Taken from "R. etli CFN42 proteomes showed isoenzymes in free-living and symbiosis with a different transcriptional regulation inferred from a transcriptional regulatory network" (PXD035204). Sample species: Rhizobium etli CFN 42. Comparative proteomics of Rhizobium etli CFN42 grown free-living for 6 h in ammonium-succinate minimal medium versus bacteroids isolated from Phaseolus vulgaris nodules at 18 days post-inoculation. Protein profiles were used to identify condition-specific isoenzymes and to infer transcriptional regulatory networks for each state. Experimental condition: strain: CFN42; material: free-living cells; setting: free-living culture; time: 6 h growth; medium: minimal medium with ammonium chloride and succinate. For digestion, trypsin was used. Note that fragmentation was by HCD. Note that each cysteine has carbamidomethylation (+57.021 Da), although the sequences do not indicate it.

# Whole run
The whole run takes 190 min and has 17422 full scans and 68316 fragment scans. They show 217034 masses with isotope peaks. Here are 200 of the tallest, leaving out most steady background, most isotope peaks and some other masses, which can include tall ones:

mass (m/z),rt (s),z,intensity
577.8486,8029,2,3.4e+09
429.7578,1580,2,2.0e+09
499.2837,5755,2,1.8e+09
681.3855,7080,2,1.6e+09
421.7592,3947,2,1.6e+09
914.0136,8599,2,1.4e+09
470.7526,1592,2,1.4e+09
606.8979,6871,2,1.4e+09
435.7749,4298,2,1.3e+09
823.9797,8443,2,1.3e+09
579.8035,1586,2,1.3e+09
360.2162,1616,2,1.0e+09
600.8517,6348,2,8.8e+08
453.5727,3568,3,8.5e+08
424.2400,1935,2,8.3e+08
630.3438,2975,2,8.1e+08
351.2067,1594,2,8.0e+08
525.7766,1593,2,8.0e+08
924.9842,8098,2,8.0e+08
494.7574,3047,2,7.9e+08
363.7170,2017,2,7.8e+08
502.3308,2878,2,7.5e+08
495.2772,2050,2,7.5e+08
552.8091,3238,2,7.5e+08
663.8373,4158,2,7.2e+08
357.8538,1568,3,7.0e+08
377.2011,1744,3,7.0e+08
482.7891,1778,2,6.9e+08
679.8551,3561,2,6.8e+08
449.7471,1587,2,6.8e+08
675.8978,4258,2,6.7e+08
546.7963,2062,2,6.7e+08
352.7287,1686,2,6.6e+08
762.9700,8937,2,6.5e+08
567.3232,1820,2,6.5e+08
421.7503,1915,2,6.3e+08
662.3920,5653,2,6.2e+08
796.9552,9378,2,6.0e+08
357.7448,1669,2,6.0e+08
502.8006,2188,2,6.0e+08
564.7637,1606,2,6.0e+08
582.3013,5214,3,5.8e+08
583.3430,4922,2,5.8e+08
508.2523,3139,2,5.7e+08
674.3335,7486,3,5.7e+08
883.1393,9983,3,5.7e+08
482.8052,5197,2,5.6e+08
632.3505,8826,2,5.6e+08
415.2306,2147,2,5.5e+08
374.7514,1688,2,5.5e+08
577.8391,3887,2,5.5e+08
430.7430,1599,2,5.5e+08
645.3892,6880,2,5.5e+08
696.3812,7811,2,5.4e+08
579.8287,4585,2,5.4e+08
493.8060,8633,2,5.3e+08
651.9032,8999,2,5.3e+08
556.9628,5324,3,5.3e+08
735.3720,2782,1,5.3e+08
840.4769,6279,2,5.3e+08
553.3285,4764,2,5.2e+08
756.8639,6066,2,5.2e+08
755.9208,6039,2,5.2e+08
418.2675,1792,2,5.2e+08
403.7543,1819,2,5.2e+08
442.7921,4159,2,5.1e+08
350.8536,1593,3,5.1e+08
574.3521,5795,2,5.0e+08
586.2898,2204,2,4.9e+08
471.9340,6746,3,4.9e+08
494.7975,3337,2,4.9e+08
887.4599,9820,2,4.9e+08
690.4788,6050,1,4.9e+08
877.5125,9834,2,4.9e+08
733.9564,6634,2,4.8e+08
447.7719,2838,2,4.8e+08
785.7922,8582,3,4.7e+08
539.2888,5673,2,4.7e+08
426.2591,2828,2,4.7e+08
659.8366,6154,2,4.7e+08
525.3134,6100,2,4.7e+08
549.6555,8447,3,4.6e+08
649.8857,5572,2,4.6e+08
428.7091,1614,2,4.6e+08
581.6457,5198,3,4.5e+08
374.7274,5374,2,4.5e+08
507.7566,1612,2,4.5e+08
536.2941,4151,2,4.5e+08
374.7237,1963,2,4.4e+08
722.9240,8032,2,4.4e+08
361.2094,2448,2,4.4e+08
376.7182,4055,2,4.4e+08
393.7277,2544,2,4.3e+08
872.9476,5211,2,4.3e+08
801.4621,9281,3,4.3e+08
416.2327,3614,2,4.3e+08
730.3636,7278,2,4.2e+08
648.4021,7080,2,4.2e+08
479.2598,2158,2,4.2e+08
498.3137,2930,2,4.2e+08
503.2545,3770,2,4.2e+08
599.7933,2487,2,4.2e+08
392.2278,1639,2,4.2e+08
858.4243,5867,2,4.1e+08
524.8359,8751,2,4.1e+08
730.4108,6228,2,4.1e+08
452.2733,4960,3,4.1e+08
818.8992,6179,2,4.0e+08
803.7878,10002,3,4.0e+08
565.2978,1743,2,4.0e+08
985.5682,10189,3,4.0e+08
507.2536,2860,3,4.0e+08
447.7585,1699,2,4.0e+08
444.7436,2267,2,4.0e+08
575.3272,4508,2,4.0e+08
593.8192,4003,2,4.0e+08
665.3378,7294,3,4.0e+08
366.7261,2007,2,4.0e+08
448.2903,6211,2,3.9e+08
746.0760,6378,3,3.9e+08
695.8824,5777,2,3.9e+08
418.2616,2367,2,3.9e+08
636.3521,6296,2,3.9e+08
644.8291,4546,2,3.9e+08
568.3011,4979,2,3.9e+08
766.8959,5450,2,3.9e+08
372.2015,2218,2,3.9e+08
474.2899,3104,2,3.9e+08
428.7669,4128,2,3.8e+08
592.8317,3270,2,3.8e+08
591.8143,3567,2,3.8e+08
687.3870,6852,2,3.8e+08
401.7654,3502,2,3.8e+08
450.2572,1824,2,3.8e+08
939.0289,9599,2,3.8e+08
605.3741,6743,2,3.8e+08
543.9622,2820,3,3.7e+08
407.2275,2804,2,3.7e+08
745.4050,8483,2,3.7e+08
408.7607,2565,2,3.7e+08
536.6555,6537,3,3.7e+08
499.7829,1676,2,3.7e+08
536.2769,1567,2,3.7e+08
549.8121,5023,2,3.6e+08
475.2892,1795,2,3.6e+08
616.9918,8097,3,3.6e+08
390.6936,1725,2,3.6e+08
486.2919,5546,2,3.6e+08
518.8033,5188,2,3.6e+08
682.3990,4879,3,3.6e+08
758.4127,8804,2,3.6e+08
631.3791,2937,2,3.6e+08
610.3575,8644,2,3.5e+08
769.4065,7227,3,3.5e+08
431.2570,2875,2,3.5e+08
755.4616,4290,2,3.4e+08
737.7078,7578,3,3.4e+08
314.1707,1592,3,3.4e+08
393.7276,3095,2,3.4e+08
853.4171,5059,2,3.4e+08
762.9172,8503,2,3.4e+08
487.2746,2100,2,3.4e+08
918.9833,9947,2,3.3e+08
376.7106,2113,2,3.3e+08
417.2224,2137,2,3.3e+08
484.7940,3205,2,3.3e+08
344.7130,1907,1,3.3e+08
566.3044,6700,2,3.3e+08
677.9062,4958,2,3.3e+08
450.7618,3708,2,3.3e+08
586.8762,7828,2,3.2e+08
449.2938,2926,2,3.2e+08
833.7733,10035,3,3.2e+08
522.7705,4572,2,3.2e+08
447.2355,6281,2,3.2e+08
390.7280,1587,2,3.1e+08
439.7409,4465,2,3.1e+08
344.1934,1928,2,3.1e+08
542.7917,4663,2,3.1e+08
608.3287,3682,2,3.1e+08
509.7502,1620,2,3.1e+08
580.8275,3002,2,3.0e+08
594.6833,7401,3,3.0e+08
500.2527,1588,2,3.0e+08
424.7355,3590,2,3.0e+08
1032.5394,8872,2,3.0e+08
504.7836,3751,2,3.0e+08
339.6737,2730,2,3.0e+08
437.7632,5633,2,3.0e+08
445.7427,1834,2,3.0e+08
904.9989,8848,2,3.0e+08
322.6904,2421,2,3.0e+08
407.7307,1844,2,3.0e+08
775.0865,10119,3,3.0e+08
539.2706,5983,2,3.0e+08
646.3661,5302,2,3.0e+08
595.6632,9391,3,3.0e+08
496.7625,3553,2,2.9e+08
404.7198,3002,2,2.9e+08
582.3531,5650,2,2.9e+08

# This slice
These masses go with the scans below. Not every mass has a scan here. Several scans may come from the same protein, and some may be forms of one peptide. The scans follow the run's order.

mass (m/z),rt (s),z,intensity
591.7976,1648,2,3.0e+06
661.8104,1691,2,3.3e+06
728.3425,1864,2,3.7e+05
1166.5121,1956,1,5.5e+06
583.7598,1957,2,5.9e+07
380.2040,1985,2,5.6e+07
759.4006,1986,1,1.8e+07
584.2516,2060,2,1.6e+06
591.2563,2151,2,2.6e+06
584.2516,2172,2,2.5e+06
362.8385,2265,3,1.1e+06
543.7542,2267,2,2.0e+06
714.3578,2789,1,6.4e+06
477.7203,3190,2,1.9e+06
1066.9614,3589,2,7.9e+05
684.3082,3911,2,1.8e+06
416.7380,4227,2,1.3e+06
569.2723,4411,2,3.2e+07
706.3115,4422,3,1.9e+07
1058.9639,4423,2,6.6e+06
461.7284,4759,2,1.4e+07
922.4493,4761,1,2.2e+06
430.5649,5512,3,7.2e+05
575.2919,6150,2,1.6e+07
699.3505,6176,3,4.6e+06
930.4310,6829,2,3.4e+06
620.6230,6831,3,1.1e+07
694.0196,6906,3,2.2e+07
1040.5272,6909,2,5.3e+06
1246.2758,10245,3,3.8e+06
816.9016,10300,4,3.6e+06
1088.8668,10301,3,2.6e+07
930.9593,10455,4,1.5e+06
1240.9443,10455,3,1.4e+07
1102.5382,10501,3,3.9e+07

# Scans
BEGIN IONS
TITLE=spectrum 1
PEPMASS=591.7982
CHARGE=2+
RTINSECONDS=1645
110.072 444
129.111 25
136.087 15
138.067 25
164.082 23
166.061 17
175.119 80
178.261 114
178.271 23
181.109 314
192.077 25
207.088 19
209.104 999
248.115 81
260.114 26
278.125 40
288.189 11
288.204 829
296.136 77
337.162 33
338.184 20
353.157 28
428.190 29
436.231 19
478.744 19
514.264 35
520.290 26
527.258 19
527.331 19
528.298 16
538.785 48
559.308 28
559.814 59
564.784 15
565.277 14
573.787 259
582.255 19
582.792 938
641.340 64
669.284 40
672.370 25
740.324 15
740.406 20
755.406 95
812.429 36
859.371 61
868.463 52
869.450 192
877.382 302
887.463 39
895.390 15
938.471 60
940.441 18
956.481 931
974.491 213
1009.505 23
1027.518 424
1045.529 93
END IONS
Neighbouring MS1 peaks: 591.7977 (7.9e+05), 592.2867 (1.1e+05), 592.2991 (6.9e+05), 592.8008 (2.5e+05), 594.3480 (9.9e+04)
Interpreted peaks: 175.119 (y1), 288.204 (y2), 672.370 (y6), 887.463 (y9), 974.491 (y10), 1045.529 (y11), 209.104 (b2), 296.136 (b3), 353.157 (b4), 895.390 (b10), 755.406 (y7-H2O), 812.429 (y8-H2O), 869.450 (y9-H2O), 956.481 (y10-H2O), 478.744 (y10-H2O++), 1027.518 (y11-H2O), 514.264 (y11-H2O++), 278.125 (b3-H2O), 877.382 (b10-H2O), 181.109 (a2), 582.792 (parent-H2O++), 110.072 (immonium H)
Possible identities:
  HASGGTPTADLR [99%]

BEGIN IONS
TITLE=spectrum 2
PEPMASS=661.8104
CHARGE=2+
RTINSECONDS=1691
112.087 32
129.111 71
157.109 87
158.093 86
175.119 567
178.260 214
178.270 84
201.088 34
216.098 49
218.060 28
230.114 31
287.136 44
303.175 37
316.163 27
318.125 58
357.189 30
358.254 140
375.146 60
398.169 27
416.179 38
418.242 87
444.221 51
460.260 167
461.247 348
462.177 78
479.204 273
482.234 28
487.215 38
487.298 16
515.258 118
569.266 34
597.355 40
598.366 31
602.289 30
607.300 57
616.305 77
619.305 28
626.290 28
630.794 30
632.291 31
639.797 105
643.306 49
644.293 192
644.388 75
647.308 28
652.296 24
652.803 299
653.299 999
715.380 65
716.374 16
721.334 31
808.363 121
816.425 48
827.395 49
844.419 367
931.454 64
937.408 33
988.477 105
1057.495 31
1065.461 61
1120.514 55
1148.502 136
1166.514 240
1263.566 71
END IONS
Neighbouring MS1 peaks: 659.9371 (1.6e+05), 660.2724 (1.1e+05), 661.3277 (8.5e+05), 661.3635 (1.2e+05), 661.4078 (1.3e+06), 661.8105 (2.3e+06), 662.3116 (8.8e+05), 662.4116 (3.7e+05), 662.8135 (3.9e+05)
Interpreted peaks: 175.119 (y1), 479.204 (y4), 721.334 (y6), 808.363 (y7), 937.408 (y8), 1065.461 (y9), 1166.514 (y10), 515.258 (b4), 602.289 (b5), 715.380 (b6), 844.419 (b7), 931.454 (b8), 988.477 (b9), 1148.502 (b10), 157.109 (y1-H2O), 158.093 (y1-NH3), 318.125 (y2-NH3), 375.146 (y3-NH3), 462.177 (y4-NH3), 827.395 (b7-NH3), 816.425 (a7), 1120.514 (a10), 652.803 (parent-H2O++), 653.299 (parent-NH3++), 218.060 (int(GC)), 230.114 (int(TQ)), 112.087 (immonium R-NH3)
Possible identities:
  RTQESLESGCR [99%]

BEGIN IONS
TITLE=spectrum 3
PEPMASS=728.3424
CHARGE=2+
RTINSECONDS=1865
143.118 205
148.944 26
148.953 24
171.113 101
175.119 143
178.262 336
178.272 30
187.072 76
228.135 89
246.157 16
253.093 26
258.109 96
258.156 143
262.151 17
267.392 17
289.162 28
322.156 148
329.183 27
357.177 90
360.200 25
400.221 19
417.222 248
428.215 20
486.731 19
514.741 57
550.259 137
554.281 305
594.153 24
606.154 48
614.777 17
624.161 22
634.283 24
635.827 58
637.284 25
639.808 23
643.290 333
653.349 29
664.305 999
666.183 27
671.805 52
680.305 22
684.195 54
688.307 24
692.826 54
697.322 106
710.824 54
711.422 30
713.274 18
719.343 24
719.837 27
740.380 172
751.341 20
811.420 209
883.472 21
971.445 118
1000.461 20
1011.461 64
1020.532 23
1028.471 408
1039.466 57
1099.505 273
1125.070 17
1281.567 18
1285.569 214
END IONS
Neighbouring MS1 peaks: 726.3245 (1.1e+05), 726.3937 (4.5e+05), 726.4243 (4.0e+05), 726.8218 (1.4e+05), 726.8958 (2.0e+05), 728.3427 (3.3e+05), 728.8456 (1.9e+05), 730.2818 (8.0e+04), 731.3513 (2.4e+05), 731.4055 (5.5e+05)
Interpreted peaks: 175.119 (y1), 289.162 (y2), 360.200 (y3), 417.222 (y4), 554.281 (y5), 653.349 (y6), 740.380 (y7), 811.420 (y8), 971.445 (y9), 1028.471 (y10), 514.741 (y10++), 1099.505 (y11), 550.259 (y11++), 614.777 (y12++), 1285.569 (y13), 643.290 (y13++), 692.826 (y14++), 171.113 (b2), 228.135 (b3), 357.177 (b4), 428.215 (b5), 1039.466 (b11), 1281.567 (b14), 634.283 (y13-H2O++), 143.118 (a2), 329.183 (a4), 400.221 (a5), 719.343 (parent-H2O++), 719.837 (parent-NH3++), 187.072 (int(GE)), 258.109 (int(GEA))
Possible identities:
  AVGEAGCASVHGANR [99%]

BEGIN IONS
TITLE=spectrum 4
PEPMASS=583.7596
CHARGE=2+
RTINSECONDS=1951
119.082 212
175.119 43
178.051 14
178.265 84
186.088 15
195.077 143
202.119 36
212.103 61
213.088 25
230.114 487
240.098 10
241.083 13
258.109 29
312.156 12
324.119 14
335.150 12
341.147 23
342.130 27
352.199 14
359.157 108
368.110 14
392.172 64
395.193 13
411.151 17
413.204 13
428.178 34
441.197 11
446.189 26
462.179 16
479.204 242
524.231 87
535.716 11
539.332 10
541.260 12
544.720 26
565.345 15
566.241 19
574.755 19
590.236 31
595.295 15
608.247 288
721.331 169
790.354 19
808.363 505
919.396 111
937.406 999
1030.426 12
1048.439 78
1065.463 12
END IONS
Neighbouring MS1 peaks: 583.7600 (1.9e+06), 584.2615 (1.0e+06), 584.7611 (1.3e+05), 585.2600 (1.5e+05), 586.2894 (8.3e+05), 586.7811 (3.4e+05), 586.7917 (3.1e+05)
Against scan 2, the neutral mass is about 156.10 Da lighter. Shared peaks include that scan's y1, y4, y6, y7, y8 and y9. Shifted by that mass: that scan's b4 to 359.157 (b3 here), b5 to 446.189 (b4 here).
Interpreted peaks: 175.119 (y1), 335.150 (y2), 392.172 (y3), 479.204 (y4), 608.247 (y5), 721.331 (y6), 808.363 (y7), 937.406 (y8), 1065.463 (y9), 230.114 (b2), 359.157 (b3), 446.189 (b4), 462.179 (y4-NH3), 590.236 (y5-H2O), 790.354 (y7-H2O), 919.396 (y8-H2O), 1048.439 (y9-NH3), 524.231 (y9-H2O++), 212.103 (b2-H2O), 213.088 (b2-NH3), 341.147 (b3-H2O), 342.130 (b3-NH3), 428.178 (b4-H2O), 541.260 (b5-H2O), 202.119 (a2), 574.755 (parent-H2O++), 240.098 (int(QE-H2O)), 258.109 (int(QE))
Possible identities:
  TQESLESGCR [99%]

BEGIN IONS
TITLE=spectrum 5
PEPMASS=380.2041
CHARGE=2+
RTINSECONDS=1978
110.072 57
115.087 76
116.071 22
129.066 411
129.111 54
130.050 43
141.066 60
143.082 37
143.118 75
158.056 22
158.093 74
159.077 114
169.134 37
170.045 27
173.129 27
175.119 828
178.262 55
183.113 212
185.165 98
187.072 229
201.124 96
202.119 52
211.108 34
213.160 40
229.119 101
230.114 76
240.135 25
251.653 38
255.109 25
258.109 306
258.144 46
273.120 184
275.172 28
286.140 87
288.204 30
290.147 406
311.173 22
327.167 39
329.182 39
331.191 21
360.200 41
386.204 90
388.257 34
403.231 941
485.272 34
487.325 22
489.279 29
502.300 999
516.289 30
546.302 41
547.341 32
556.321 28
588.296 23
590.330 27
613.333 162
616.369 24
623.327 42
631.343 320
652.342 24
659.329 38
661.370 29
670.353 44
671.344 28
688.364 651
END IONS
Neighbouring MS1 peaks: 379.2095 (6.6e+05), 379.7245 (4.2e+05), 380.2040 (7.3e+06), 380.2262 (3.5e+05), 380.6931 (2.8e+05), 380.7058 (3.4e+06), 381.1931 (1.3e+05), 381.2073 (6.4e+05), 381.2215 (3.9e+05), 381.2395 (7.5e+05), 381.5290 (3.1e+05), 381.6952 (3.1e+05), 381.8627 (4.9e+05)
Interpreted peaks: 175.119 (y1), 290.147 (y2), 403.231 (y3), 502.300 (y4), 251.653 (y4++), 631.343 (y5), 688.364 (y6), 129.066 (b2), 258.109 (b3), 158.093 (y1-NH3), 273.120 (y2-NH3), 386.204 (y3-NH3), 485.272 (y4-NH3), 613.333 (y5-H2O), 670.353 (y6-H2O), 671.344 (y6-NH3), 230.114 (a3), 159.077 (int(GE-CO)), 185.165 (int(VI-CO)), 187.072 (int(GE)), 201.124 (int(EV-CO)), 211.108 (int(EV-H2O)), 213.160 (int(VI)), 229.119 (int(EV)), 286.140 (int(GEV))
Possible identities:
  AGEVIDR [99%]

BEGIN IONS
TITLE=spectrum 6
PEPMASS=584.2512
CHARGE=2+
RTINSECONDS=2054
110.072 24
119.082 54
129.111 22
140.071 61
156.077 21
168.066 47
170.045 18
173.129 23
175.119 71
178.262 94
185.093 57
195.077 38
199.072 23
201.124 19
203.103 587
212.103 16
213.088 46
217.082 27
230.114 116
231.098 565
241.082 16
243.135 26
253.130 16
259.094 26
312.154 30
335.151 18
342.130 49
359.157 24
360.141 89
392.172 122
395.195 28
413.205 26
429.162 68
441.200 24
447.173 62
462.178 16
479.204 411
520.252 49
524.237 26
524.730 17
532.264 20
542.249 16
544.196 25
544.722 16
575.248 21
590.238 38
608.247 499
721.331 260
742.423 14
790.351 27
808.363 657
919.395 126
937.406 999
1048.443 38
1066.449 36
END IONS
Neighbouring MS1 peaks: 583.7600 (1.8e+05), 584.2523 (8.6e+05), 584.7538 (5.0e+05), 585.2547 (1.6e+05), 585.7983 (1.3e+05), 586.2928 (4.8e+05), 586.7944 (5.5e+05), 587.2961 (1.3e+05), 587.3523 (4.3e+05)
Compared with scan 4, this peptide measures about 0.98 Da heavier. Shared peaks include that scan's y1, y2, y3, y4, y5, y6, y7 and y8. Shifted by that mass: that scan's b2 to 231.098, b3 to 360.141, b4 to 447.173, y9 to 1066.449.
Interpreted peaks: 175.119 (y1), 335.151 (y2), 392.172 (y3), 479.204 (y4), 608.247 (y5), 721.331 (y6), 808.363 (y7), 937.406 (y8), 1066.449 (y9), 231.098 (b2), 360.141 (b3), 447.173 (b4), 462.178 (y4-NH3), 590.238 (y5-H2O), 790.351 (y7-H2O), 919.395 (y8-H2O), 1048.443 (y9-H2O), 213.088 (b2-H2O), 342.130 (b3-H2O), 429.162 (b4-H2O), 542.249 (b5-H2O), 203.103 (a2), 575.248 (parent-H2O++), 173.129 (int(SL-CO)), 199.072 (int(ES-H2O)), 201.124 (int(SL)), 217.082 (int(ES)), 241.082 (int(Q(deam)E-H2O)), 243.135 (int(LE)), 259.094 (int(Q(deam)E))
Possible identities:
  TQ(deam)ESLESGCR [99%]

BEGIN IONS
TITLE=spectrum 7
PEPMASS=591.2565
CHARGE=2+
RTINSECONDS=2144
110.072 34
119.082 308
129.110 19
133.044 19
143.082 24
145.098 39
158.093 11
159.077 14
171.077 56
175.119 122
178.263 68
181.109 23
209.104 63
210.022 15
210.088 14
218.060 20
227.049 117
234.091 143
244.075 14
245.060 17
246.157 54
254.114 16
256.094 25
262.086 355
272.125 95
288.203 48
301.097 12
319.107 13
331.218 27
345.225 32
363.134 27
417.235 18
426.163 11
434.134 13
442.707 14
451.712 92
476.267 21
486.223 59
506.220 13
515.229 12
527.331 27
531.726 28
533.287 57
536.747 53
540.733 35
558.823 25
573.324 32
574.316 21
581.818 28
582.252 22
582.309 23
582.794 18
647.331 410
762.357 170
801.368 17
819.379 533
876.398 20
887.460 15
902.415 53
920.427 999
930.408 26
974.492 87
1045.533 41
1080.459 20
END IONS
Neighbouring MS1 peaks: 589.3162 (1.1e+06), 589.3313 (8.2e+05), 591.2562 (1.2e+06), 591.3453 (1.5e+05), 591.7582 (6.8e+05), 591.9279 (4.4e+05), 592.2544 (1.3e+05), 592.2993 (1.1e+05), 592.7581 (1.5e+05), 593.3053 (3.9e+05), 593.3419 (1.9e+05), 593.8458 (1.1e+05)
Interpreted peaks: 175.119 (y1), 246.157 (y2), 345.225 (y3), 476.267 (y4), 533.287 (y5), 647.331 (y7), 762.357 (y8), 819.379 (y9), 920.427 (y10), 1080.459 (y11), 540.733 (y11++), 262.086 (b2), 363.134 (b3), 158.093 (y1-NH3), 801.368 (y9-H2O), 902.415 (y10-H2O), 451.712 (y10-H2O++), 531.726 (y11-H2O++), 244.075 (b2-H2O), 234.091 (a2), 582.252 (parent-H2O++), 159.077 (int(TG)), 301.097 (int(CTG-H2O)), 319.107 (int(CTG)), 434.134 (int(CTGD)), 133.044 (immonium C(cam))
Possible identities:
  TCTGDGGGMVAR [99%]

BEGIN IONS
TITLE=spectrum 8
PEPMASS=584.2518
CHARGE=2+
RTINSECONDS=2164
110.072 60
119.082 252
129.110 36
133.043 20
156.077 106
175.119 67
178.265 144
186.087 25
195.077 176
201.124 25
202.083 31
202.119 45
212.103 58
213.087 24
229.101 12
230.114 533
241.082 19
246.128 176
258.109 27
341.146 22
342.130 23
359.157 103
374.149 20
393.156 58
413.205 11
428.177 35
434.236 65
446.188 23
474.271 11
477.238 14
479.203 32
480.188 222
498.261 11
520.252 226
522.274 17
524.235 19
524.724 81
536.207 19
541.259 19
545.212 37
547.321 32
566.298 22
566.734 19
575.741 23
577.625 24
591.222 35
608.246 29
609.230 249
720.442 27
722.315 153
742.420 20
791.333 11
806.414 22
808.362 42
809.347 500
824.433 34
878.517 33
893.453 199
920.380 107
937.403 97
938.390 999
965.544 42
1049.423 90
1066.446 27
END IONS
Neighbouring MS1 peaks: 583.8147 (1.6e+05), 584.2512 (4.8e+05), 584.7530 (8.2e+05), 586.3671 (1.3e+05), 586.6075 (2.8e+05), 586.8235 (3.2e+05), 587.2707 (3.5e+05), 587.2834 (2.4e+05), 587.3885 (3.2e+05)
Interpreted peaks: no ion series assigned
Possible identities: no peptide assigned

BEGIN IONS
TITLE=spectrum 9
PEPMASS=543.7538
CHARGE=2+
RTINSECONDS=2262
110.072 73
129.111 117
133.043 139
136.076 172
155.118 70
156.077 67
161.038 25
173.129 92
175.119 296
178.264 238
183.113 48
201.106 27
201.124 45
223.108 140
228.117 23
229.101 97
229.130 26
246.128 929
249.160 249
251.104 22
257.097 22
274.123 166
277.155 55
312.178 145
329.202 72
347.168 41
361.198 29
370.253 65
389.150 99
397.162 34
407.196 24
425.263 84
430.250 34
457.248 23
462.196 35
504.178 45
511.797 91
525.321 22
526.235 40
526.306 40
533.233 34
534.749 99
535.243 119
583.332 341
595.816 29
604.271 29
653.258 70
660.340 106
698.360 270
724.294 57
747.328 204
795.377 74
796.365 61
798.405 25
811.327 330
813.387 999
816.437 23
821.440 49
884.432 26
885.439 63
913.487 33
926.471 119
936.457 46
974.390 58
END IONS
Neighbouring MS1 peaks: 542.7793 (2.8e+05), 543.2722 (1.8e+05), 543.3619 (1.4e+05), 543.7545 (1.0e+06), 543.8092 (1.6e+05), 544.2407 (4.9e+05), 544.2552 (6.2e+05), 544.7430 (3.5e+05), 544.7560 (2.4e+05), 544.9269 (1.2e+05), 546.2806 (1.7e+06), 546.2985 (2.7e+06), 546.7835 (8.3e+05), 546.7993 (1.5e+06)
Interpreted peaks: 175.119 (y1), 312.178 (y2), 425.263 (y3), 526.306 (y4), 583.332 (y5), 698.360 (y6), 813.387 (y7), 407.196 (y7++), 926.471 (y8), 274.123 (b2), 389.150 (b3), 504.178 (b4), 795.377 (y7-H2O), 796.365 (y7-NH3), 133.043 (a1), 246.128 (a2), 534.749 (parent-H2O++), 535.243 (parent-NH3++), 110.072 (immonium H)
Possible identities:
  CLDDGTIHR [99%]

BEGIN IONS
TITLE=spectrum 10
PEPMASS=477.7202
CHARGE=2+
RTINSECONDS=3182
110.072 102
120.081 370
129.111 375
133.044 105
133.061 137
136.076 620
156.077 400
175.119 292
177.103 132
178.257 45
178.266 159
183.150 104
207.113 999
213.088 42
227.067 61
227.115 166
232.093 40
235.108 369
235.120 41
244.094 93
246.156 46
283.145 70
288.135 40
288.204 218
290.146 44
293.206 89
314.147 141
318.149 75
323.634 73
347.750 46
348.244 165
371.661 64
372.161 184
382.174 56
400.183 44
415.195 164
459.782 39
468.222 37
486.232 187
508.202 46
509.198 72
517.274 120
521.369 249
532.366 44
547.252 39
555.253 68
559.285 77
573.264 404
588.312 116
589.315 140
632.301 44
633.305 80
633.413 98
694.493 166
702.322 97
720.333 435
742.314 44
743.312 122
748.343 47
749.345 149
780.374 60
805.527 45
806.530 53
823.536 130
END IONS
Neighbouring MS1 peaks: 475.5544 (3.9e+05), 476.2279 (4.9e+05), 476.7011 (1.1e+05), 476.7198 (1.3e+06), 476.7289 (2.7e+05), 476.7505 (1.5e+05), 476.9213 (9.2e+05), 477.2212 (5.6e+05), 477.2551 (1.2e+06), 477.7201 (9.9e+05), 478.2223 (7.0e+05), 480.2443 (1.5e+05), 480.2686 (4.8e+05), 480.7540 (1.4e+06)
Interpreted peaks: 156.077 (y1), 227.115 (y2), 314.147 (y3), 415.195 (y4), 486.232 (y5), 573.264 (y6), 720.333 (y7), 235.108 (b2), 382.174 (b3), 468.222 (y5-H2O), 555.253 (y6-H2O), 702.322 (y7-H2O), 207.113 (a2), 110.072 (immonium H), 120.081 (immonium F), 136.076 (immonium Y)
Possible identities:
  AYFSATSAH [99%]

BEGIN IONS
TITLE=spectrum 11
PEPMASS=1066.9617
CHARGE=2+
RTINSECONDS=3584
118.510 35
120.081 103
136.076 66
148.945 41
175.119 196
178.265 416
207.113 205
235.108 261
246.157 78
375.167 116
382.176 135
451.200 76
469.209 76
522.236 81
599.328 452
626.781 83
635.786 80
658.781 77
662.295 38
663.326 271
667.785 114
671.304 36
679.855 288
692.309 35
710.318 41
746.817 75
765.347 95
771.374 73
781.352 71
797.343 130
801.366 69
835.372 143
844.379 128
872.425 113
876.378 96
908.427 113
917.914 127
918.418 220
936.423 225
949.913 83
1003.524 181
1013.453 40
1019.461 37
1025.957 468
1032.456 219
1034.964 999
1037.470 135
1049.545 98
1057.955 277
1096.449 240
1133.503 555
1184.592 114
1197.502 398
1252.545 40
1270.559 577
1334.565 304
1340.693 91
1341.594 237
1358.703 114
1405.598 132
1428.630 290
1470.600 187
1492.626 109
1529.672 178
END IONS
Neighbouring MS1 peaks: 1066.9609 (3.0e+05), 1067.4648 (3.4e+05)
Compared with scan 10, the neutral mass is about 1178.48 Da heavier. Recurring here: scan 10's b2 and b3. Moved by the same mass: scan 10's y1 to 1334.565 (y13 here), y2 to 1405.598 (y14 here), y3 to 1492.626 (y15 here).
Interpreted peaks: 175.119 (y1), 246.157 (y2), 663.326 (y7), 835.372 (y9), 1096.449 (y11), 1334.565 (y13), 667.785 (y13++), 1405.598 (y14), 1492.626 (y15), 746.817 (y15++), 797.343 (y16++), 876.378 (y18++), 949.913 (y19++), 235.108 (b2), 382.176 (b3), 469.209 (b4), 936.423 (b9), 1037.470 (b10), 1197.502 (b11), 1470.600 (b14), 599.328 (y7-CH4SO), 771.374 (y9-CH4SO), 872.425 (y10-CH4SO), 1032.456 (y11-CH4SO), 1133.503 (y12-CH4SO), 1270.559 (y13-CH4SO), 635.786 (y13-CH4SO++), 658.781 (y13-H2O++), 1341.594 (y14-CH4SO), 1428.630 (y15-CH4SO), 1529.672 (y16-CH4SO), 765.347 (y16-CH4SO++), 844.379 (y18-CH4SO++), 917.914 (y19-CH4SO++), 451.200 (b4-H2O), 522.236 (b5-H2O), 710.318 (b7-H2O), 781.352 (b8-H2O), 918.418 (b9-H2O), 1019.461 (b10-H2O), 207.113 (a2), 908.427 (a9), 1034.964 (parent-CH4SO++), 1057.955 (parent-H2O++), 375.167 (int(GM(ox)VA)), 120.081 (immonium F), 136.076 (immonium Y)
Possible identities:
  AYFSATSAHTCTGDGGGM(ox)VAR [99%]

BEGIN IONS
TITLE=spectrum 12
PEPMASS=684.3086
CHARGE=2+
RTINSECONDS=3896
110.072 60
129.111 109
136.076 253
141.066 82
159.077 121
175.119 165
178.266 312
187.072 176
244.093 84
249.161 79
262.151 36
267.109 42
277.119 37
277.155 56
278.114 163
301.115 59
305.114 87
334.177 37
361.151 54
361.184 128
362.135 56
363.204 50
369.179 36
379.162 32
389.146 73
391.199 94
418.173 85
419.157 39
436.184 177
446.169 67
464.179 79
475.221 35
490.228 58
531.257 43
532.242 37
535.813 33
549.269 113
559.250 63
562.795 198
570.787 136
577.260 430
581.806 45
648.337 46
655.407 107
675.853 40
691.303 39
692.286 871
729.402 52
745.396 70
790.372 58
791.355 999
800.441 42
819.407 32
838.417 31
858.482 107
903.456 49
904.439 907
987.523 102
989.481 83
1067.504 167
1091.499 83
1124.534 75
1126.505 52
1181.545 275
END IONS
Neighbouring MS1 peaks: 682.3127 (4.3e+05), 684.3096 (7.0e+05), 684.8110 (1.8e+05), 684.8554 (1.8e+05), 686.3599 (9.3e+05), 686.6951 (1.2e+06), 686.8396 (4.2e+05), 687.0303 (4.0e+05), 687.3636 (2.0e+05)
Interpreted peaks: 175.119 (y1), 361.184 (y3), 490.228 (y4), 692.286 (y6), 904.439 (y8), 1067.504 (y9), 1124.534 (y10), 1181.545 (y11), 187.072 (b2), 244.093 (b3), 301.115 (b4), 464.179 (b5), 577.260 (b6), 791.355 (b8), 446.169 (b5-H2O), 559.250 (b6-H2O), 159.077 (a2), 436.184 (a5), 549.269 (a6), 249.161 (int(YL-CO)), 277.155 (int(YL)), 278.114 (int(GGY)), 334.177 (int(GYL)), 391.199 (int(GGYL)), 136.076 (immonium Y)
Possible identities:
  GEGGYLVN(deam)SEGER [99%]

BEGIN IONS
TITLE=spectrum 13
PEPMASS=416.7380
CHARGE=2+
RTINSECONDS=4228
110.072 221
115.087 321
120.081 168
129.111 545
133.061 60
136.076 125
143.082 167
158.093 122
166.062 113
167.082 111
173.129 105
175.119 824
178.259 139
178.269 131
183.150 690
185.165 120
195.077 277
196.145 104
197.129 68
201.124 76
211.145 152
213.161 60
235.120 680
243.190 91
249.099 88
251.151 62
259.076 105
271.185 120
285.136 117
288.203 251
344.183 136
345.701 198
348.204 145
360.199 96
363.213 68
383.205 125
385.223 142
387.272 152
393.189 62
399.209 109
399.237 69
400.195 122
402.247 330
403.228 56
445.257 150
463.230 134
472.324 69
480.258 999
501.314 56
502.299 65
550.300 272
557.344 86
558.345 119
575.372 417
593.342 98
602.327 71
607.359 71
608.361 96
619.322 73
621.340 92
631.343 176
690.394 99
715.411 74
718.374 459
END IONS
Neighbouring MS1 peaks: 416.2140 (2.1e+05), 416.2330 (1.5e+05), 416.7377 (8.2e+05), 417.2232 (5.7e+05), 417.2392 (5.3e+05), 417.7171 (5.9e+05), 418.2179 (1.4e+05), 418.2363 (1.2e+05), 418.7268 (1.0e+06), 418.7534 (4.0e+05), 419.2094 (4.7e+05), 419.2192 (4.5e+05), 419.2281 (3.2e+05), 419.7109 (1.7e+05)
Interpreted peaks: 133.061 (y1), 383.205 (y3), 480.258 (y4), 593.342 (y5), 690.394 (y6), 345.701 (y6++), 143.082 (b2), 463.230 (y4-NH3), 115.087 (a2), 348.204 (int(IPH)), 445.257 (int(PIPH)), 558.345 (int(PIPHL)), 110.072 (immonium H)
Possible identities:
  AAPIPHLN [98%]

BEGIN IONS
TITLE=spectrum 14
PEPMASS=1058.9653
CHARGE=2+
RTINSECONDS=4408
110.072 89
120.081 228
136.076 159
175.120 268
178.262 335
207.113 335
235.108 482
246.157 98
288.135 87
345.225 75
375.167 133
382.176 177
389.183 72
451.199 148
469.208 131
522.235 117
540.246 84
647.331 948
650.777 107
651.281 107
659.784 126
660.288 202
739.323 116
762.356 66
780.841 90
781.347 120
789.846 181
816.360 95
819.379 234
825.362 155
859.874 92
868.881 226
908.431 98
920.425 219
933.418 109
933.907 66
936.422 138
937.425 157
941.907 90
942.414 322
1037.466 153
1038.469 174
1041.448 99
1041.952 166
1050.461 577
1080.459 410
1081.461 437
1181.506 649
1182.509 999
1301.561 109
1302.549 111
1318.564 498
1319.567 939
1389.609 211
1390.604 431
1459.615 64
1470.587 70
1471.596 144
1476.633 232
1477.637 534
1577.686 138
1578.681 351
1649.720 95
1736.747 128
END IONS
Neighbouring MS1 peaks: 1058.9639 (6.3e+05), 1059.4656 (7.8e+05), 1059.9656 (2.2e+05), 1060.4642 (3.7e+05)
Compared with scan 11, this peptide measures about 15.99 Da lighter. Shared peaks include scan 11's b2, b3, b4, b9, b10, b14, y1 and y2. Moved by the same mass, divided by the ion's charge: scan 11's y7 to 647.331, y9 to 819.379, y11 to 1080.459, y13 to 1318.564, y13++ to 659.784.
Interpreted peaks: 175.120 (y1), 246.157 (y2), 345.225 (y3), 647.331 (y7), 762.356 (y8), 819.379 (y9), 920.425 (y10), 1080.459 (y11), 1181.506 (y12), 1318.564 (y13), 659.784 (y13++), 1389.609 (y14), 1476.633 (y15), 1577.686 (y16), 941.907 (y19++), 235.108 (b2), 382.176 (b3), 469.208 (b4), 540.246 (b5), 936.422 (b9), 1037.466 (b10), 1470.587 (b14), 650.777 (y13-H2O++), 1459.615 (y15-NH3), 859.874 (y18-NH3++), 451.199 (b4-H2O), 522.235 (b5-H2O), 781.347 (b8-H2O), 207.113 (a2), 908.431 (a9), 110.072 (immonium H), 120.081 (immonium F), 136.076 (immonium Y), 651.281 (y13-H2O++ iso1), 660.288 (y13++ iso1), 937.425 (b9 iso1), 1038.469 (b10 iso1), 1081.461 (y11 iso1)
Possible identities:
  AYFSATSAHTCTGDGGGMVAR [99%]

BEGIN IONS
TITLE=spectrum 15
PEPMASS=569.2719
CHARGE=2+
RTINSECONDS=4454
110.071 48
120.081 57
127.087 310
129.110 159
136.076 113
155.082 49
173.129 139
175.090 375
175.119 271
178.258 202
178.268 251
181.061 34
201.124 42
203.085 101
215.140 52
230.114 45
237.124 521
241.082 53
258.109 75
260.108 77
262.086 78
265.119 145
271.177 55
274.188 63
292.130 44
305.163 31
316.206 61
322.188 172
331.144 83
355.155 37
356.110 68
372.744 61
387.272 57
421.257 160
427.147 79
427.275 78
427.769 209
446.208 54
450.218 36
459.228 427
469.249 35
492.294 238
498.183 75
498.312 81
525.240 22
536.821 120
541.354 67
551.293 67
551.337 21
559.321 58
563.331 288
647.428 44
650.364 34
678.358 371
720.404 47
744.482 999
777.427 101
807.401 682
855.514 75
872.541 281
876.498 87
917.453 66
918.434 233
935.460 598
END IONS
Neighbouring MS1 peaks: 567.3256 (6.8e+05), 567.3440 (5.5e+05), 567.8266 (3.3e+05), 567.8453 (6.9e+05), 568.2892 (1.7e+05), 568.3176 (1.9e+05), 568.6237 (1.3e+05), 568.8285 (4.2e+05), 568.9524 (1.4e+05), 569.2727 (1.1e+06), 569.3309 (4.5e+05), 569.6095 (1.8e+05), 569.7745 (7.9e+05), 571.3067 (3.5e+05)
Interpreted peaks: 175.119 (y1), 322.188 (y2), 421.257 (y3), 492.294 (y4), 563.331 (y5), 678.358 (y6), 807.401 (y7), 935.460 (y8), 203.085 (b2), 331.144 (b3), 305.163 (y2-NH3), 917.453 (y8-H2O), 918.434 (y8-NH3), 459.228 (y8-H2O++), 525.240 (y9-NH3++), 175.090 (a2), 230.114 (int(QE-CO)), 258.109 (int(QE)), 260.108 (int(MQ)), 120.081 (immonium F)
Possible identities:
  AMQEDAAVFR [99%]

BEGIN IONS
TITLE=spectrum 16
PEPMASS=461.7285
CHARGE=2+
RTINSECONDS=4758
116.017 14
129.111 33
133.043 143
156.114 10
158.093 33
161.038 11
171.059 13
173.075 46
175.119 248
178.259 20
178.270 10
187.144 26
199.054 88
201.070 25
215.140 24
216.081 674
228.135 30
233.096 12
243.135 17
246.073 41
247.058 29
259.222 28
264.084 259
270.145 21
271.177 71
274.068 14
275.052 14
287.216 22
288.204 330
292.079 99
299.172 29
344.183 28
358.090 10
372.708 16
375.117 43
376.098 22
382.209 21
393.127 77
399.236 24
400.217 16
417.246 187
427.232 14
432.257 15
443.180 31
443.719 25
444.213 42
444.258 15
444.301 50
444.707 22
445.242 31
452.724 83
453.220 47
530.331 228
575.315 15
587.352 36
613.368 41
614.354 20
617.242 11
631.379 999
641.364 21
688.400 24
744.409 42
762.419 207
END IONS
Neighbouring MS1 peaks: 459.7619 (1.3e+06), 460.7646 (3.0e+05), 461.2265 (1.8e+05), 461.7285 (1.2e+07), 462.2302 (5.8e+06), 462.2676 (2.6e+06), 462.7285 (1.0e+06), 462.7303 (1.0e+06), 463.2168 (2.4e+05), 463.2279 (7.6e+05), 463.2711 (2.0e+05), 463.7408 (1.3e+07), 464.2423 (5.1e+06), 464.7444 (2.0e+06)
Interpreted peaks: 175.119 (y1), 288.204 (y2), 417.246 (y3), 530.331 (y4), 631.379 (y5), 762.419 (y6), 292.079 (b2), 393.127 (b3), 158.093 (y1-NH3), 271.177 (y2-NH3), 399.236 (y3-H2O), 400.217 (y3-NH3), 613.368 (y5-H2O), 614.354 (y5-NH3), 744.409 (y6-H2O), 372.708 (y6-H2O++), 274.068 (b2-H2O), 375.117 (b3-H2O), 617.242 (b5-H2O), 133.043 (a1), 264.084 (a2), 452.724 (parent-H2O++), 453.220 (parent-NH3++), 187.144 (int(TL-CO)), 215.140 (int(TL)), 233.096 (int(MT)), 243.135 (int(LE)), 344.183 (int(TLE))
Possible identities:
  CMTLEIR [99%]

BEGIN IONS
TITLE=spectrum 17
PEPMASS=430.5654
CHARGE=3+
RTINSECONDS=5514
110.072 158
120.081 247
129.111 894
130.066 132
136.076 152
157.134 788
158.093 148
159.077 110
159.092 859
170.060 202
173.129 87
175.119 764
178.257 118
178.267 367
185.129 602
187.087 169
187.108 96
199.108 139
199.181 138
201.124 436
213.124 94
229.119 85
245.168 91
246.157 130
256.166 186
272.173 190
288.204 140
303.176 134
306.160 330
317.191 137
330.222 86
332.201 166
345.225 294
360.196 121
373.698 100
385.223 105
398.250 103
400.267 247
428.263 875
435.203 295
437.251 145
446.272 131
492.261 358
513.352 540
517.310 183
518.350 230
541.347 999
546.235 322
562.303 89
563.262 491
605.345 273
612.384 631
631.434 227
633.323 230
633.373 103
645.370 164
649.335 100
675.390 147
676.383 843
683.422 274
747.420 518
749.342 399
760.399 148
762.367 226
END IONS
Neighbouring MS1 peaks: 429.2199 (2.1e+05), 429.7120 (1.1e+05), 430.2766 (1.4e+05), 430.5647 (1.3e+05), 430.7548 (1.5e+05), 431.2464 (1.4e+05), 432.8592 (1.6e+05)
Interpreted peaks: 175.119 (y1), 306.160 (y2), 435.203 (y3), 563.262 (y4), 749.342 (y5), 428.263 (b4), 541.347 (b5), 158.093 (y1-NH3), 546.235 (y4-NH3), 400.267 (a4), 513.352 (a5), 159.092 (immonium W)
Possible identities:
  RISAIWQEMR [99%]
Probably mixed in: LAALM(ox)GIR, 2+, precursor 430.76. Ions: 185.129 (b2), 256.166 (b3), 288.204 (y2), 345.225 (y3), 492.261 (y4), 605.345 (y5), 676.383 (y6), 747.420 (y7)

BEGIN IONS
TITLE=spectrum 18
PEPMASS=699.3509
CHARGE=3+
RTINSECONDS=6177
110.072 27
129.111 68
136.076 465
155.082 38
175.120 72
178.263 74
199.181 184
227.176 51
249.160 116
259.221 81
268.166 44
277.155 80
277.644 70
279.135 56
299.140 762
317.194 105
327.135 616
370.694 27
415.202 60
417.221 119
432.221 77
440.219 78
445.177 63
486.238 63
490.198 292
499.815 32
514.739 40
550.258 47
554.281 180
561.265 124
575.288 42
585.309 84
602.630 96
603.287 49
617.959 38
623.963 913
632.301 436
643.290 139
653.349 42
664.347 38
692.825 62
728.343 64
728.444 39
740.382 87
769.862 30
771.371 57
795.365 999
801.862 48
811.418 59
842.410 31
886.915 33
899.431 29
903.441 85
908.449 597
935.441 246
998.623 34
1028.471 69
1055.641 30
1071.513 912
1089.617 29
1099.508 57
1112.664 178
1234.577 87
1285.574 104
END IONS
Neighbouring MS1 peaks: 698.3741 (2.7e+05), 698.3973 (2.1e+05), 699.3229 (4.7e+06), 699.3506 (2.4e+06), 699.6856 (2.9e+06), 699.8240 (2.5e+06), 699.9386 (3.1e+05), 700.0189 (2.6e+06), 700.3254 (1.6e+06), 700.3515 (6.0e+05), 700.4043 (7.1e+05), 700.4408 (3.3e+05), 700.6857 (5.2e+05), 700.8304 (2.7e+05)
Compared with scan 3, the neutral mass is about 640.36 Da heavier. The peaks in common include that scan's y8, y10, y10++, y11, y11++, y13, y13++ and y14++.
Interpreted peaks: 175.120 (y1), 417.221 (y4), 554.281 (y5), 277.644 (y5++), 653.349 (y6), 740.382 (y7), 370.694 (y7++), 811.418 (y8), 1028.471 (y10), 514.739 (y10++), 1099.508 (y11), 550.258 (y11++), 1285.574 (y13), 643.290 (y13++), 692.825 (y14++), 728.343 (y15++), 801.862 (y16++), 886.915 (y18++), 935.441 (y19++), 623.963 (y19+++), 227.176 (b2), 769.862 (y16-CH4SO++), 903.441 (y19-CH4SO++), 199.181 (a2), 110.072 (immonium H)
Possible identities:
  IIPGLM(ox)AVGEAGCASVHGANR [99%]
Probably mixed in: YYYLYAEDAAR, 2+, precursor 699.32. Ions: 317.194 (y3), 327.135 (b2), 432.221 (y4), 490.198 (b3), 561.265 (y5), 603.287 (b4), 632.301 (y6), 795.365 (y7), 908.449 (y8), 1071.513 (y9), 1234.577 (y10)

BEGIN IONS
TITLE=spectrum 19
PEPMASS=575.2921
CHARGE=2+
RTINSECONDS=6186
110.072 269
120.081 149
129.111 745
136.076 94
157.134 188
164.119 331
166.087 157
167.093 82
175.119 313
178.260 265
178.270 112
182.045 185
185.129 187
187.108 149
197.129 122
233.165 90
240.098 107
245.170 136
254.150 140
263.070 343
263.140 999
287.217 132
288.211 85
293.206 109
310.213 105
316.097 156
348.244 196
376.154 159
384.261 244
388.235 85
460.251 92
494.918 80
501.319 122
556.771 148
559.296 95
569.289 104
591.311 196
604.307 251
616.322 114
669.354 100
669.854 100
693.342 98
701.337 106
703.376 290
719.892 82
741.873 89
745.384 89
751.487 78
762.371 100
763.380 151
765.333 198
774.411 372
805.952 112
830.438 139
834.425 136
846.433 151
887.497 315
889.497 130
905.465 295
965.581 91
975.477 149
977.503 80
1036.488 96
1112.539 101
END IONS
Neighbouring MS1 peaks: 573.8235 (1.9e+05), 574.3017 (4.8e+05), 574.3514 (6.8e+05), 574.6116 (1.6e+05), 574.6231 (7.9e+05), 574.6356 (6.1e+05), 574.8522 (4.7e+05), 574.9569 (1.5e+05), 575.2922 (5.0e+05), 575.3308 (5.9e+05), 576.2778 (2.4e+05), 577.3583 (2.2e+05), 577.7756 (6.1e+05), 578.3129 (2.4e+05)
Interpreted peaks: 175.119 (y1), 765.333 (y5), 1036.488 (y8), 975.477 (b8), 701.337 (y5-CH4SO), 254.150 (b3-H2O)
Possible identities:
  ISAIWQEM(ox)R [90%]

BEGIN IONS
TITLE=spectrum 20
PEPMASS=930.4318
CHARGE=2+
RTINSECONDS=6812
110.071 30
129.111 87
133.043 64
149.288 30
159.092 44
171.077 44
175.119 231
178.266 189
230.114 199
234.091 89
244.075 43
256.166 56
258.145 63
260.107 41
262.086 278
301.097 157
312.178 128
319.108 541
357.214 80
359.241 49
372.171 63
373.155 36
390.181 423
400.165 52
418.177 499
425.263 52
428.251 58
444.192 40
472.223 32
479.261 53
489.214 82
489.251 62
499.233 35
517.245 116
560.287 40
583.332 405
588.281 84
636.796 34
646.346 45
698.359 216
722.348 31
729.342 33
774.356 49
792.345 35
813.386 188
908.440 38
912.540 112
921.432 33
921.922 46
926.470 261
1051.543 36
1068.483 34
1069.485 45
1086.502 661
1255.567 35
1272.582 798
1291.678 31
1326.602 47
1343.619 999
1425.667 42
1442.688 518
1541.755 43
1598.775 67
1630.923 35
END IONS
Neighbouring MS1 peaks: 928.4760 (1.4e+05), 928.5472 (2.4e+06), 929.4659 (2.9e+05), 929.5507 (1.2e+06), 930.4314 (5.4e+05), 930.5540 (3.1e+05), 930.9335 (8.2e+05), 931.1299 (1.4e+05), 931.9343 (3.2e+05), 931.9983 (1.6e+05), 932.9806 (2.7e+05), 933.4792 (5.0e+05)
Relative to scan 9, the neutral mass is about 773.36 Da heavier. Recurring here: that scan's y1, y2, y3, y5, y6, y7 and y8.
Interpreted peaks: 175.119 (y1), 312.178 (y2), 425.263 (y3), 583.332 (y5), 698.359 (y6), 813.386 (y7), 926.470 (y8), 1086.502 (y9), 1272.582 (y10), 636.796 (y10++), 1343.619 (y11), 1442.688 (y12), 1541.755 (y13), 1598.775 (y14), 262.086 (b2), 319.108 (b3), 418.177 (b4), 517.245 (b5), 588.281 (b6), 774.356 (b7), 1068.483 (y9-H2O), 1069.485 (y9-NH3), 1326.602 (y11-NH3), 1425.667 (y12-NH3), 244.075 (b2-H2O), 301.097 (b3-H2O), 400.165 (b4-H2O), 499.233 (b5-H2O), 133.043 (a1), 234.091 (a2), 390.181 (a4), 489.251 (a5), 560.287 (a6), 921.432 (parent-H2O++), 921.922 (parent-NH3++), 256.166 (int(GVV)), 258.145 (int(TGV)), 357.214 (int(TGVV)), 110.071 (immonium H), 159.092 (immonium W)
Possible identities:
  CTGVVAWCLDDGTIHR [99%]

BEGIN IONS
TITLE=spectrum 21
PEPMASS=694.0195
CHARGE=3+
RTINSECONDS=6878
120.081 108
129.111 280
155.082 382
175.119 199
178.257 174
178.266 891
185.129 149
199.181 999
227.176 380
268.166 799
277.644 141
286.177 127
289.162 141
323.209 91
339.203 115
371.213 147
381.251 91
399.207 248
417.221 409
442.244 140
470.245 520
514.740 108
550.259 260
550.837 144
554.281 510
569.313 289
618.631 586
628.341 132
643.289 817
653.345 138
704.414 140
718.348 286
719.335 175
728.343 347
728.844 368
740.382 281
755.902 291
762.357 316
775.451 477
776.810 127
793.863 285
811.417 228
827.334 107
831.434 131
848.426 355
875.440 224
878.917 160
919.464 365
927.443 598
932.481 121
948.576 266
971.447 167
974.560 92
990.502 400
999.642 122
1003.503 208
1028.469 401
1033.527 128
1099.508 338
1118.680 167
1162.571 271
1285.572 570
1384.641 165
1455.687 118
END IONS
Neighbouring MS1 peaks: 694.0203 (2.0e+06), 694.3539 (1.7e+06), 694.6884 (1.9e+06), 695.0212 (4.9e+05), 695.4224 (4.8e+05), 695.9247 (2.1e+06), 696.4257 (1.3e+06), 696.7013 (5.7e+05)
Compared with scan 18, the neutral mass is about 15.99 Da lighter. Shared peaks include scan 18's y8, y10, y10++, y11, y11++, y13, y13++ and y15++. Moved by the same mass, divided by the ion's charge: scan 18's y16++ to 793.863, y18++ to 878.917, y19++ to 927.443, y19+++ to 618.631.
Interpreted peaks: 175.119 (y1), 289.162 (y2), 417.221 (y4), 554.281 (y5), 277.644 (y5++), 653.345 (y6), 740.382 (y7), 811.417 (y8), 971.447 (y9), 1028.469 (y10), 514.740 (y10++), 1099.508 (y11), 550.259 (y11++), 1285.572 (y13), 643.289 (y13++), 1384.641 (y14), 1455.687 (y15), 728.343 (y15++), 793.863 (y16++), 878.917 (y18++), 927.443 (y19++), 618.631 (y19+++), 227.176 (b2), 381.251 (b4), 719.335 (y15-H2O++), 199.181 (a2), 155.082 (int(PG)), 268.166 (int(IPG)), 399.207 (int(PGLM)), 470.245 (int(PGLMA)), 569.313 (int(PGLMAV)), 728.844 (y15++ iso1)
Possible identities:
  IIPGLMAVGEAGCASVHGANR [99%]

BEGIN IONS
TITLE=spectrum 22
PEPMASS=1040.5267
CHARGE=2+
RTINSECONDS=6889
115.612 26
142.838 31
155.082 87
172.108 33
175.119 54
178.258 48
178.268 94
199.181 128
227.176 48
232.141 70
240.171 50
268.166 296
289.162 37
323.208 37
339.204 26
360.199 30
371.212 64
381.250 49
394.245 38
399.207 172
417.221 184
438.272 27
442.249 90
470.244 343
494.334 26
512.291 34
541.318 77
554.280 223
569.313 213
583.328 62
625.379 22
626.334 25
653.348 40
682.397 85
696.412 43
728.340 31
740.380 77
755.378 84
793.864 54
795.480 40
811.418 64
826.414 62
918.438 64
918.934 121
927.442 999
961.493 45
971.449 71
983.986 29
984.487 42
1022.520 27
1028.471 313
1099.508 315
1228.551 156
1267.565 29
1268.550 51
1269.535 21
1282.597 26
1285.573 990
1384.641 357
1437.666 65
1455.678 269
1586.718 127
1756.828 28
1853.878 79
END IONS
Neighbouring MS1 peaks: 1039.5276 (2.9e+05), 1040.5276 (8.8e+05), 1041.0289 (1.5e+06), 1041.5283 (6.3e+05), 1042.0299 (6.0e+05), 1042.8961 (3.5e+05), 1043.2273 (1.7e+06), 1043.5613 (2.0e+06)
The same neutral mass as scan 21, at another charge and at about the same time. Shared peaks include scan 21's y10, y11, y13, y14, y15, y15++, y16++ and y19++.
Interpreted peaks: 175.119 (y1), 289.162 (y2), 360.199 (y3), 417.221 (y4), 554.280 (y5), 653.348 (y6), 740.380 (y7), 811.418 (y8), 971.449 (y9), 1028.471 (y10), 1099.508 (y11), 1228.551 (y12), 1285.573 (y13), 1384.641 (y14), 1455.678 (y15), 728.340 (y15++), 1586.718 (y16), 793.864 (y16++), 1756.828 (y18), 1853.878 (y19), 927.442 (y19++), 983.986 (y20++), 227.176 (b2), 381.250 (b4), 494.334 (b5), 625.379 (b6), 696.412 (b7), 795.480 (b8), 1267.565 (y13-H2O), 1268.550 (y13-NH3), 1437.666 (y15-H2O), 918.438 (y19-H2O++), 918.934 (y19-NH3++), 199.181 (a2), 155.082 (int(PG)), 268.166 (int(IPG)), 399.207 (int(PGLM)), 470.244 (int(PGLMA)), 569.313 (int(PGLMAV)), 984.487 (y20++ iso1)
Possible identities:
  IIPGLMAVGEAGCASVHGANR [99%]

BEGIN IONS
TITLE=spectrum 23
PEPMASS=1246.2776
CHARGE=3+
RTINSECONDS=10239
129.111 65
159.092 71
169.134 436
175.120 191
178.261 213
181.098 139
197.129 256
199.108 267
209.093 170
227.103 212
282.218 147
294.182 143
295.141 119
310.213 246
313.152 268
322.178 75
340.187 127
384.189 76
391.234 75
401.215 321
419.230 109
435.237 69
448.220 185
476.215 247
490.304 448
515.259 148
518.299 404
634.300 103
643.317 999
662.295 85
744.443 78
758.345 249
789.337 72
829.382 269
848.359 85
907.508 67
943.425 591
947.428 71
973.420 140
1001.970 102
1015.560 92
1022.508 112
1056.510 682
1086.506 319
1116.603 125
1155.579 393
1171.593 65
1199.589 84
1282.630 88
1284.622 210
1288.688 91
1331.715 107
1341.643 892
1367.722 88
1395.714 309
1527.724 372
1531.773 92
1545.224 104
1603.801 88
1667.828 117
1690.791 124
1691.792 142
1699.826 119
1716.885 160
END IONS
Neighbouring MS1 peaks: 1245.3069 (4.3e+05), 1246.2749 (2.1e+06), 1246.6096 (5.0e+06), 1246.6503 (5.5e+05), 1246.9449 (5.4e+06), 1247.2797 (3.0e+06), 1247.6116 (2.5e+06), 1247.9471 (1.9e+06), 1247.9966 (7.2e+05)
Interpreted peaks: 175.120 (y1), 401.215 (y3), 515.259 (y4), 643.317 (y6), 758.345 (y7), 829.382 (y8), 943.425 (y9), 1056.510 (y10), 1155.579 (y11), 1284.622 (y12), 1341.643 (y13), 1527.724 (y14), 1690.791 (y15), 1001.970 (y18++), 227.103 (b2), 340.187 (b3), 384.189 (y3-NH3), 634.300 (y12-NH3++), 209.093 (b2-H2O), 322.178 (b3-H2O), 419.230 (b4-H2O), 518.299 (b5-H2O), 1603.801 (b15-H2O), 1716.885 (b16-H2O), 1282.630 (b23-H2O++), 199.108 (a2), 169.134 (int(PV-CO)), 197.129 (int(PV)), 295.141 (int(PTN-H2O)), 310.213 (int(IPV)), 313.152 (int(PTN)), 435.237 (int(PTVH)), 476.215 (int(PTNY)), 662.295 (int(PTNYW)), 159.092 (immonium W), 1691.792 (y15 iso1)
Possible identities:
  EPIPVLPTVHYNM(ox)GGIPTNYWGEVLNADGANPER [90%]

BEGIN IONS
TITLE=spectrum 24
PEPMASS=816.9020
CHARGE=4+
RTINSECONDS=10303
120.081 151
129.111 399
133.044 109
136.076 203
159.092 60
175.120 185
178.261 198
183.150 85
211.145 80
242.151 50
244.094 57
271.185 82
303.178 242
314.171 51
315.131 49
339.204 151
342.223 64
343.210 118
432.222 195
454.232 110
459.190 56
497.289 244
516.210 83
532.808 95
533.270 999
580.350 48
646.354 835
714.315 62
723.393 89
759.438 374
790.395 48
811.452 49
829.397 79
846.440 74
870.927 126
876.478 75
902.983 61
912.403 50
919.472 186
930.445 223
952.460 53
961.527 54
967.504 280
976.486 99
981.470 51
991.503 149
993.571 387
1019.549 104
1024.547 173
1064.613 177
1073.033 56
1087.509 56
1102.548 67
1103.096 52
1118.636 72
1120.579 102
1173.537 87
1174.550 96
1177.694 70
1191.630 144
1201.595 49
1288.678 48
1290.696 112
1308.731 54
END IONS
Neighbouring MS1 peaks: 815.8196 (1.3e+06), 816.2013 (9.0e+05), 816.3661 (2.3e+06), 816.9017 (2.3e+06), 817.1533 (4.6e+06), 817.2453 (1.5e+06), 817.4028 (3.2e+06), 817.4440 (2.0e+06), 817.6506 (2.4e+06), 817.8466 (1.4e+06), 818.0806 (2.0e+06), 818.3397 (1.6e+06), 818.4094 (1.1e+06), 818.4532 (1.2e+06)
Interpreted peaks: 175.120 (y1), 303.178 (y3), 432.222 (y4), 533.270 (y5), 646.354 (y6), 759.438 (y7), 919.472 (y8), 976.486 (y9), 242.151 (b3), 339.204 (b4), 580.350 (b6), 1201.595 (b11), 991.503 (b18++), 1073.033 (b19++), 183.150 (int(LP-CO)), 211.145 (int(LP)), 244.094 (int(QD)), 454.232 (int(PLQD)), 714.315 (int(PLQDME)), 120.081 (immonium F), 133.044 (immonium C(cam)), 136.076 (immonium Y)
Possible identities:
  AGLPLQDMEFVQFHPTGIYGSGCLITEGAR [90%]

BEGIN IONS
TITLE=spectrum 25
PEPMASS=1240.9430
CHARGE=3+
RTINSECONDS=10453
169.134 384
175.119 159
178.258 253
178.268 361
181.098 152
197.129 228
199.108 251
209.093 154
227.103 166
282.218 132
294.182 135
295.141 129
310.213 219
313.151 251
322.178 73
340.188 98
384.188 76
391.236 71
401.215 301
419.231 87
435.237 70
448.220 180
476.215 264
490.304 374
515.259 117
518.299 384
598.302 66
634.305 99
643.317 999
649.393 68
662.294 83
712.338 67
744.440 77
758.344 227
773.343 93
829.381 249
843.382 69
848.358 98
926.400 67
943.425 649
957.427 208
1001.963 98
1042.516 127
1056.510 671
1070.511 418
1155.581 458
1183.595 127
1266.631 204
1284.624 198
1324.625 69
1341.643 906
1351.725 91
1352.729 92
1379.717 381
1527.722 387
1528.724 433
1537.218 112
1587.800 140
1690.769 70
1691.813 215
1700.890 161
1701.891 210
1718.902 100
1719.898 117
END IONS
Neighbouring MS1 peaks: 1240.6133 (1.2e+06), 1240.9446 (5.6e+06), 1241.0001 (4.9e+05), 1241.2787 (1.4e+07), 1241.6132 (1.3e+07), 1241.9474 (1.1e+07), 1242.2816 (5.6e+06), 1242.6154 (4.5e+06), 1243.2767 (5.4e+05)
Relative to scan 23, this peptide measures about 16.00 Da lighter. Recurring here: scan 23's y8, y9, y10, y11, y12, y13, y14 and y18++.
Interpreted peaks: 175.119 (y1), 401.215 (y3), 515.259 (y4), 643.317 (y6), 758.344 (y7), 829.381 (y8), 943.425 (y9), 1056.510 (y10), 1155.581 (y11), 1284.624 (y12), 1341.643 (y13), 1527.722 (y14), 1001.963 (y18++), 227.103 (b2), 340.188 (b3), 649.393 (b6), 1718.902 (b16), 384.188 (y3-NH3), 926.400 (y9-NH3), 634.305 (y12-NH3++), 1324.625 (y13-NH3), 209.093 (b2-H2O), 322.178 (b3-H2O), 419.231 (b4-H2O), 518.299 (b5-H2O), 1587.800 (b15-H2O), 1700.890 (b16-H2O), 199.108 (a2), 169.134 (int(PV-CO)), 197.129 (int(PV)), 295.141 (int(PTN-H2O)), 310.213 (int(IPV)), 313.151 (int(PTN)), 435.237 (int(PTVH)), 476.215 (int(PTNY)), 598.302 (int(PTVHY)), 662.294 (int(PTNYW)), 712.338 (int(PTVHYN)), 1528.724 (y14 iso1), 1701.891 (b16-H2O iso1), 1719.898 (b16 iso1)
Possible identities:
  EPIPVLPTVHYNMGGIPTNYWGEVLNADGANPER [99%]

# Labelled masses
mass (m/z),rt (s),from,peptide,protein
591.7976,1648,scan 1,HASGGTPTADLR,sdhA
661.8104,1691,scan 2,RTQESLESGCR,sdhA
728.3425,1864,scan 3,AVGEAGCASVHGANR,sdhA
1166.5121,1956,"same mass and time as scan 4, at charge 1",TQESLESGCR,sdhA
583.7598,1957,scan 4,TQESLESGCR,sdhA
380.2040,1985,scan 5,AGEVIDR,sdhA
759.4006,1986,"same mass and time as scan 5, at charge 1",AGEVIDR,sdhA
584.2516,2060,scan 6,TQ(deam)ESLESGCR,sdhA
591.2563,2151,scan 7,TCTGDGGGMVAR,sdhA
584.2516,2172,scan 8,not assigned,-
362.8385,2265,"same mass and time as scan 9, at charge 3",CLDDGTIHR,sdhA
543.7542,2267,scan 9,CLDDGTIHR,sdhA
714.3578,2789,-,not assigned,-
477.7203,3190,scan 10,AYFSATSAH,sdhA
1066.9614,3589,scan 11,AYFSATSAHTCTGDGGGM(ox)VAR,sdhA
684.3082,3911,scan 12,GEGGYLVN(deam)SEGER,sdhA
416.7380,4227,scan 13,AAPIPHLN,sdhA
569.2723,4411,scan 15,AMQEDAAVFR,sdhA
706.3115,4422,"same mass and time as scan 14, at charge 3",AYFSATSAHTCTGDGGGMVAR,sdhA
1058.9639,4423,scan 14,AYFSATSAHTCTGDGGGMVAR,sdhA
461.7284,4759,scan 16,CMTLEIR,sdhA
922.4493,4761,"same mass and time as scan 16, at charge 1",CMTLEIR,sdhA
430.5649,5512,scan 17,RISAIWQEMR,sdhA
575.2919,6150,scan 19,ISAIWQEM(ox)R,sdhA
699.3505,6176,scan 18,IIPGLM(ox)AVGEAGCASVHGANR,sdhA
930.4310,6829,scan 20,CTGVVAWCLDDGTIHR,sdhA
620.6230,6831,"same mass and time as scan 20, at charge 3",CTGVVAWCLDDGTIHR,sdhA
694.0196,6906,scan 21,IIPGLMAVGEAGCASVHGANR,sdhA
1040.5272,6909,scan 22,IIPGLMAVGEAGCASVHGANR,sdhA
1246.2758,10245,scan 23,EPIPVLPTVHYNM(ox)GGIPTNYWGEVLNADGANPER,sdhA
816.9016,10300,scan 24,AGLPLQDMEFVQFHPTGIYGSGCLITEGAR,sdhA
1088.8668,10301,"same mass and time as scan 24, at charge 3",AGLPLQDMEFVQFHPTGIYGSGCLITEGAR,sdhA
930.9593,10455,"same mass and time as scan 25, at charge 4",EPIPVLPTVHYNMGGIPTNYWGEVLNADGANPER,sdhA
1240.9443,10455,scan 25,EPIPVLPTVHYNMGGIPTNYWGEVLNADGANPER,sdhA
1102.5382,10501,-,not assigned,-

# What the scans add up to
- Scans 1, 2, 3, 4, 5, 6, 7, 9, 10, 11, 12, 13, 14, 15, 16, 17, 18, 19, 20, 21, 22, 23, 24 and 25: 19 peptides of Succinate dehydrogenase flavoprotein subunit (sdhA, Q2K3E5). These scans cover residues 191-206, 222-285, 306-312, 358-412, 432-446, 462-473 and 479-508 of its 613 residues.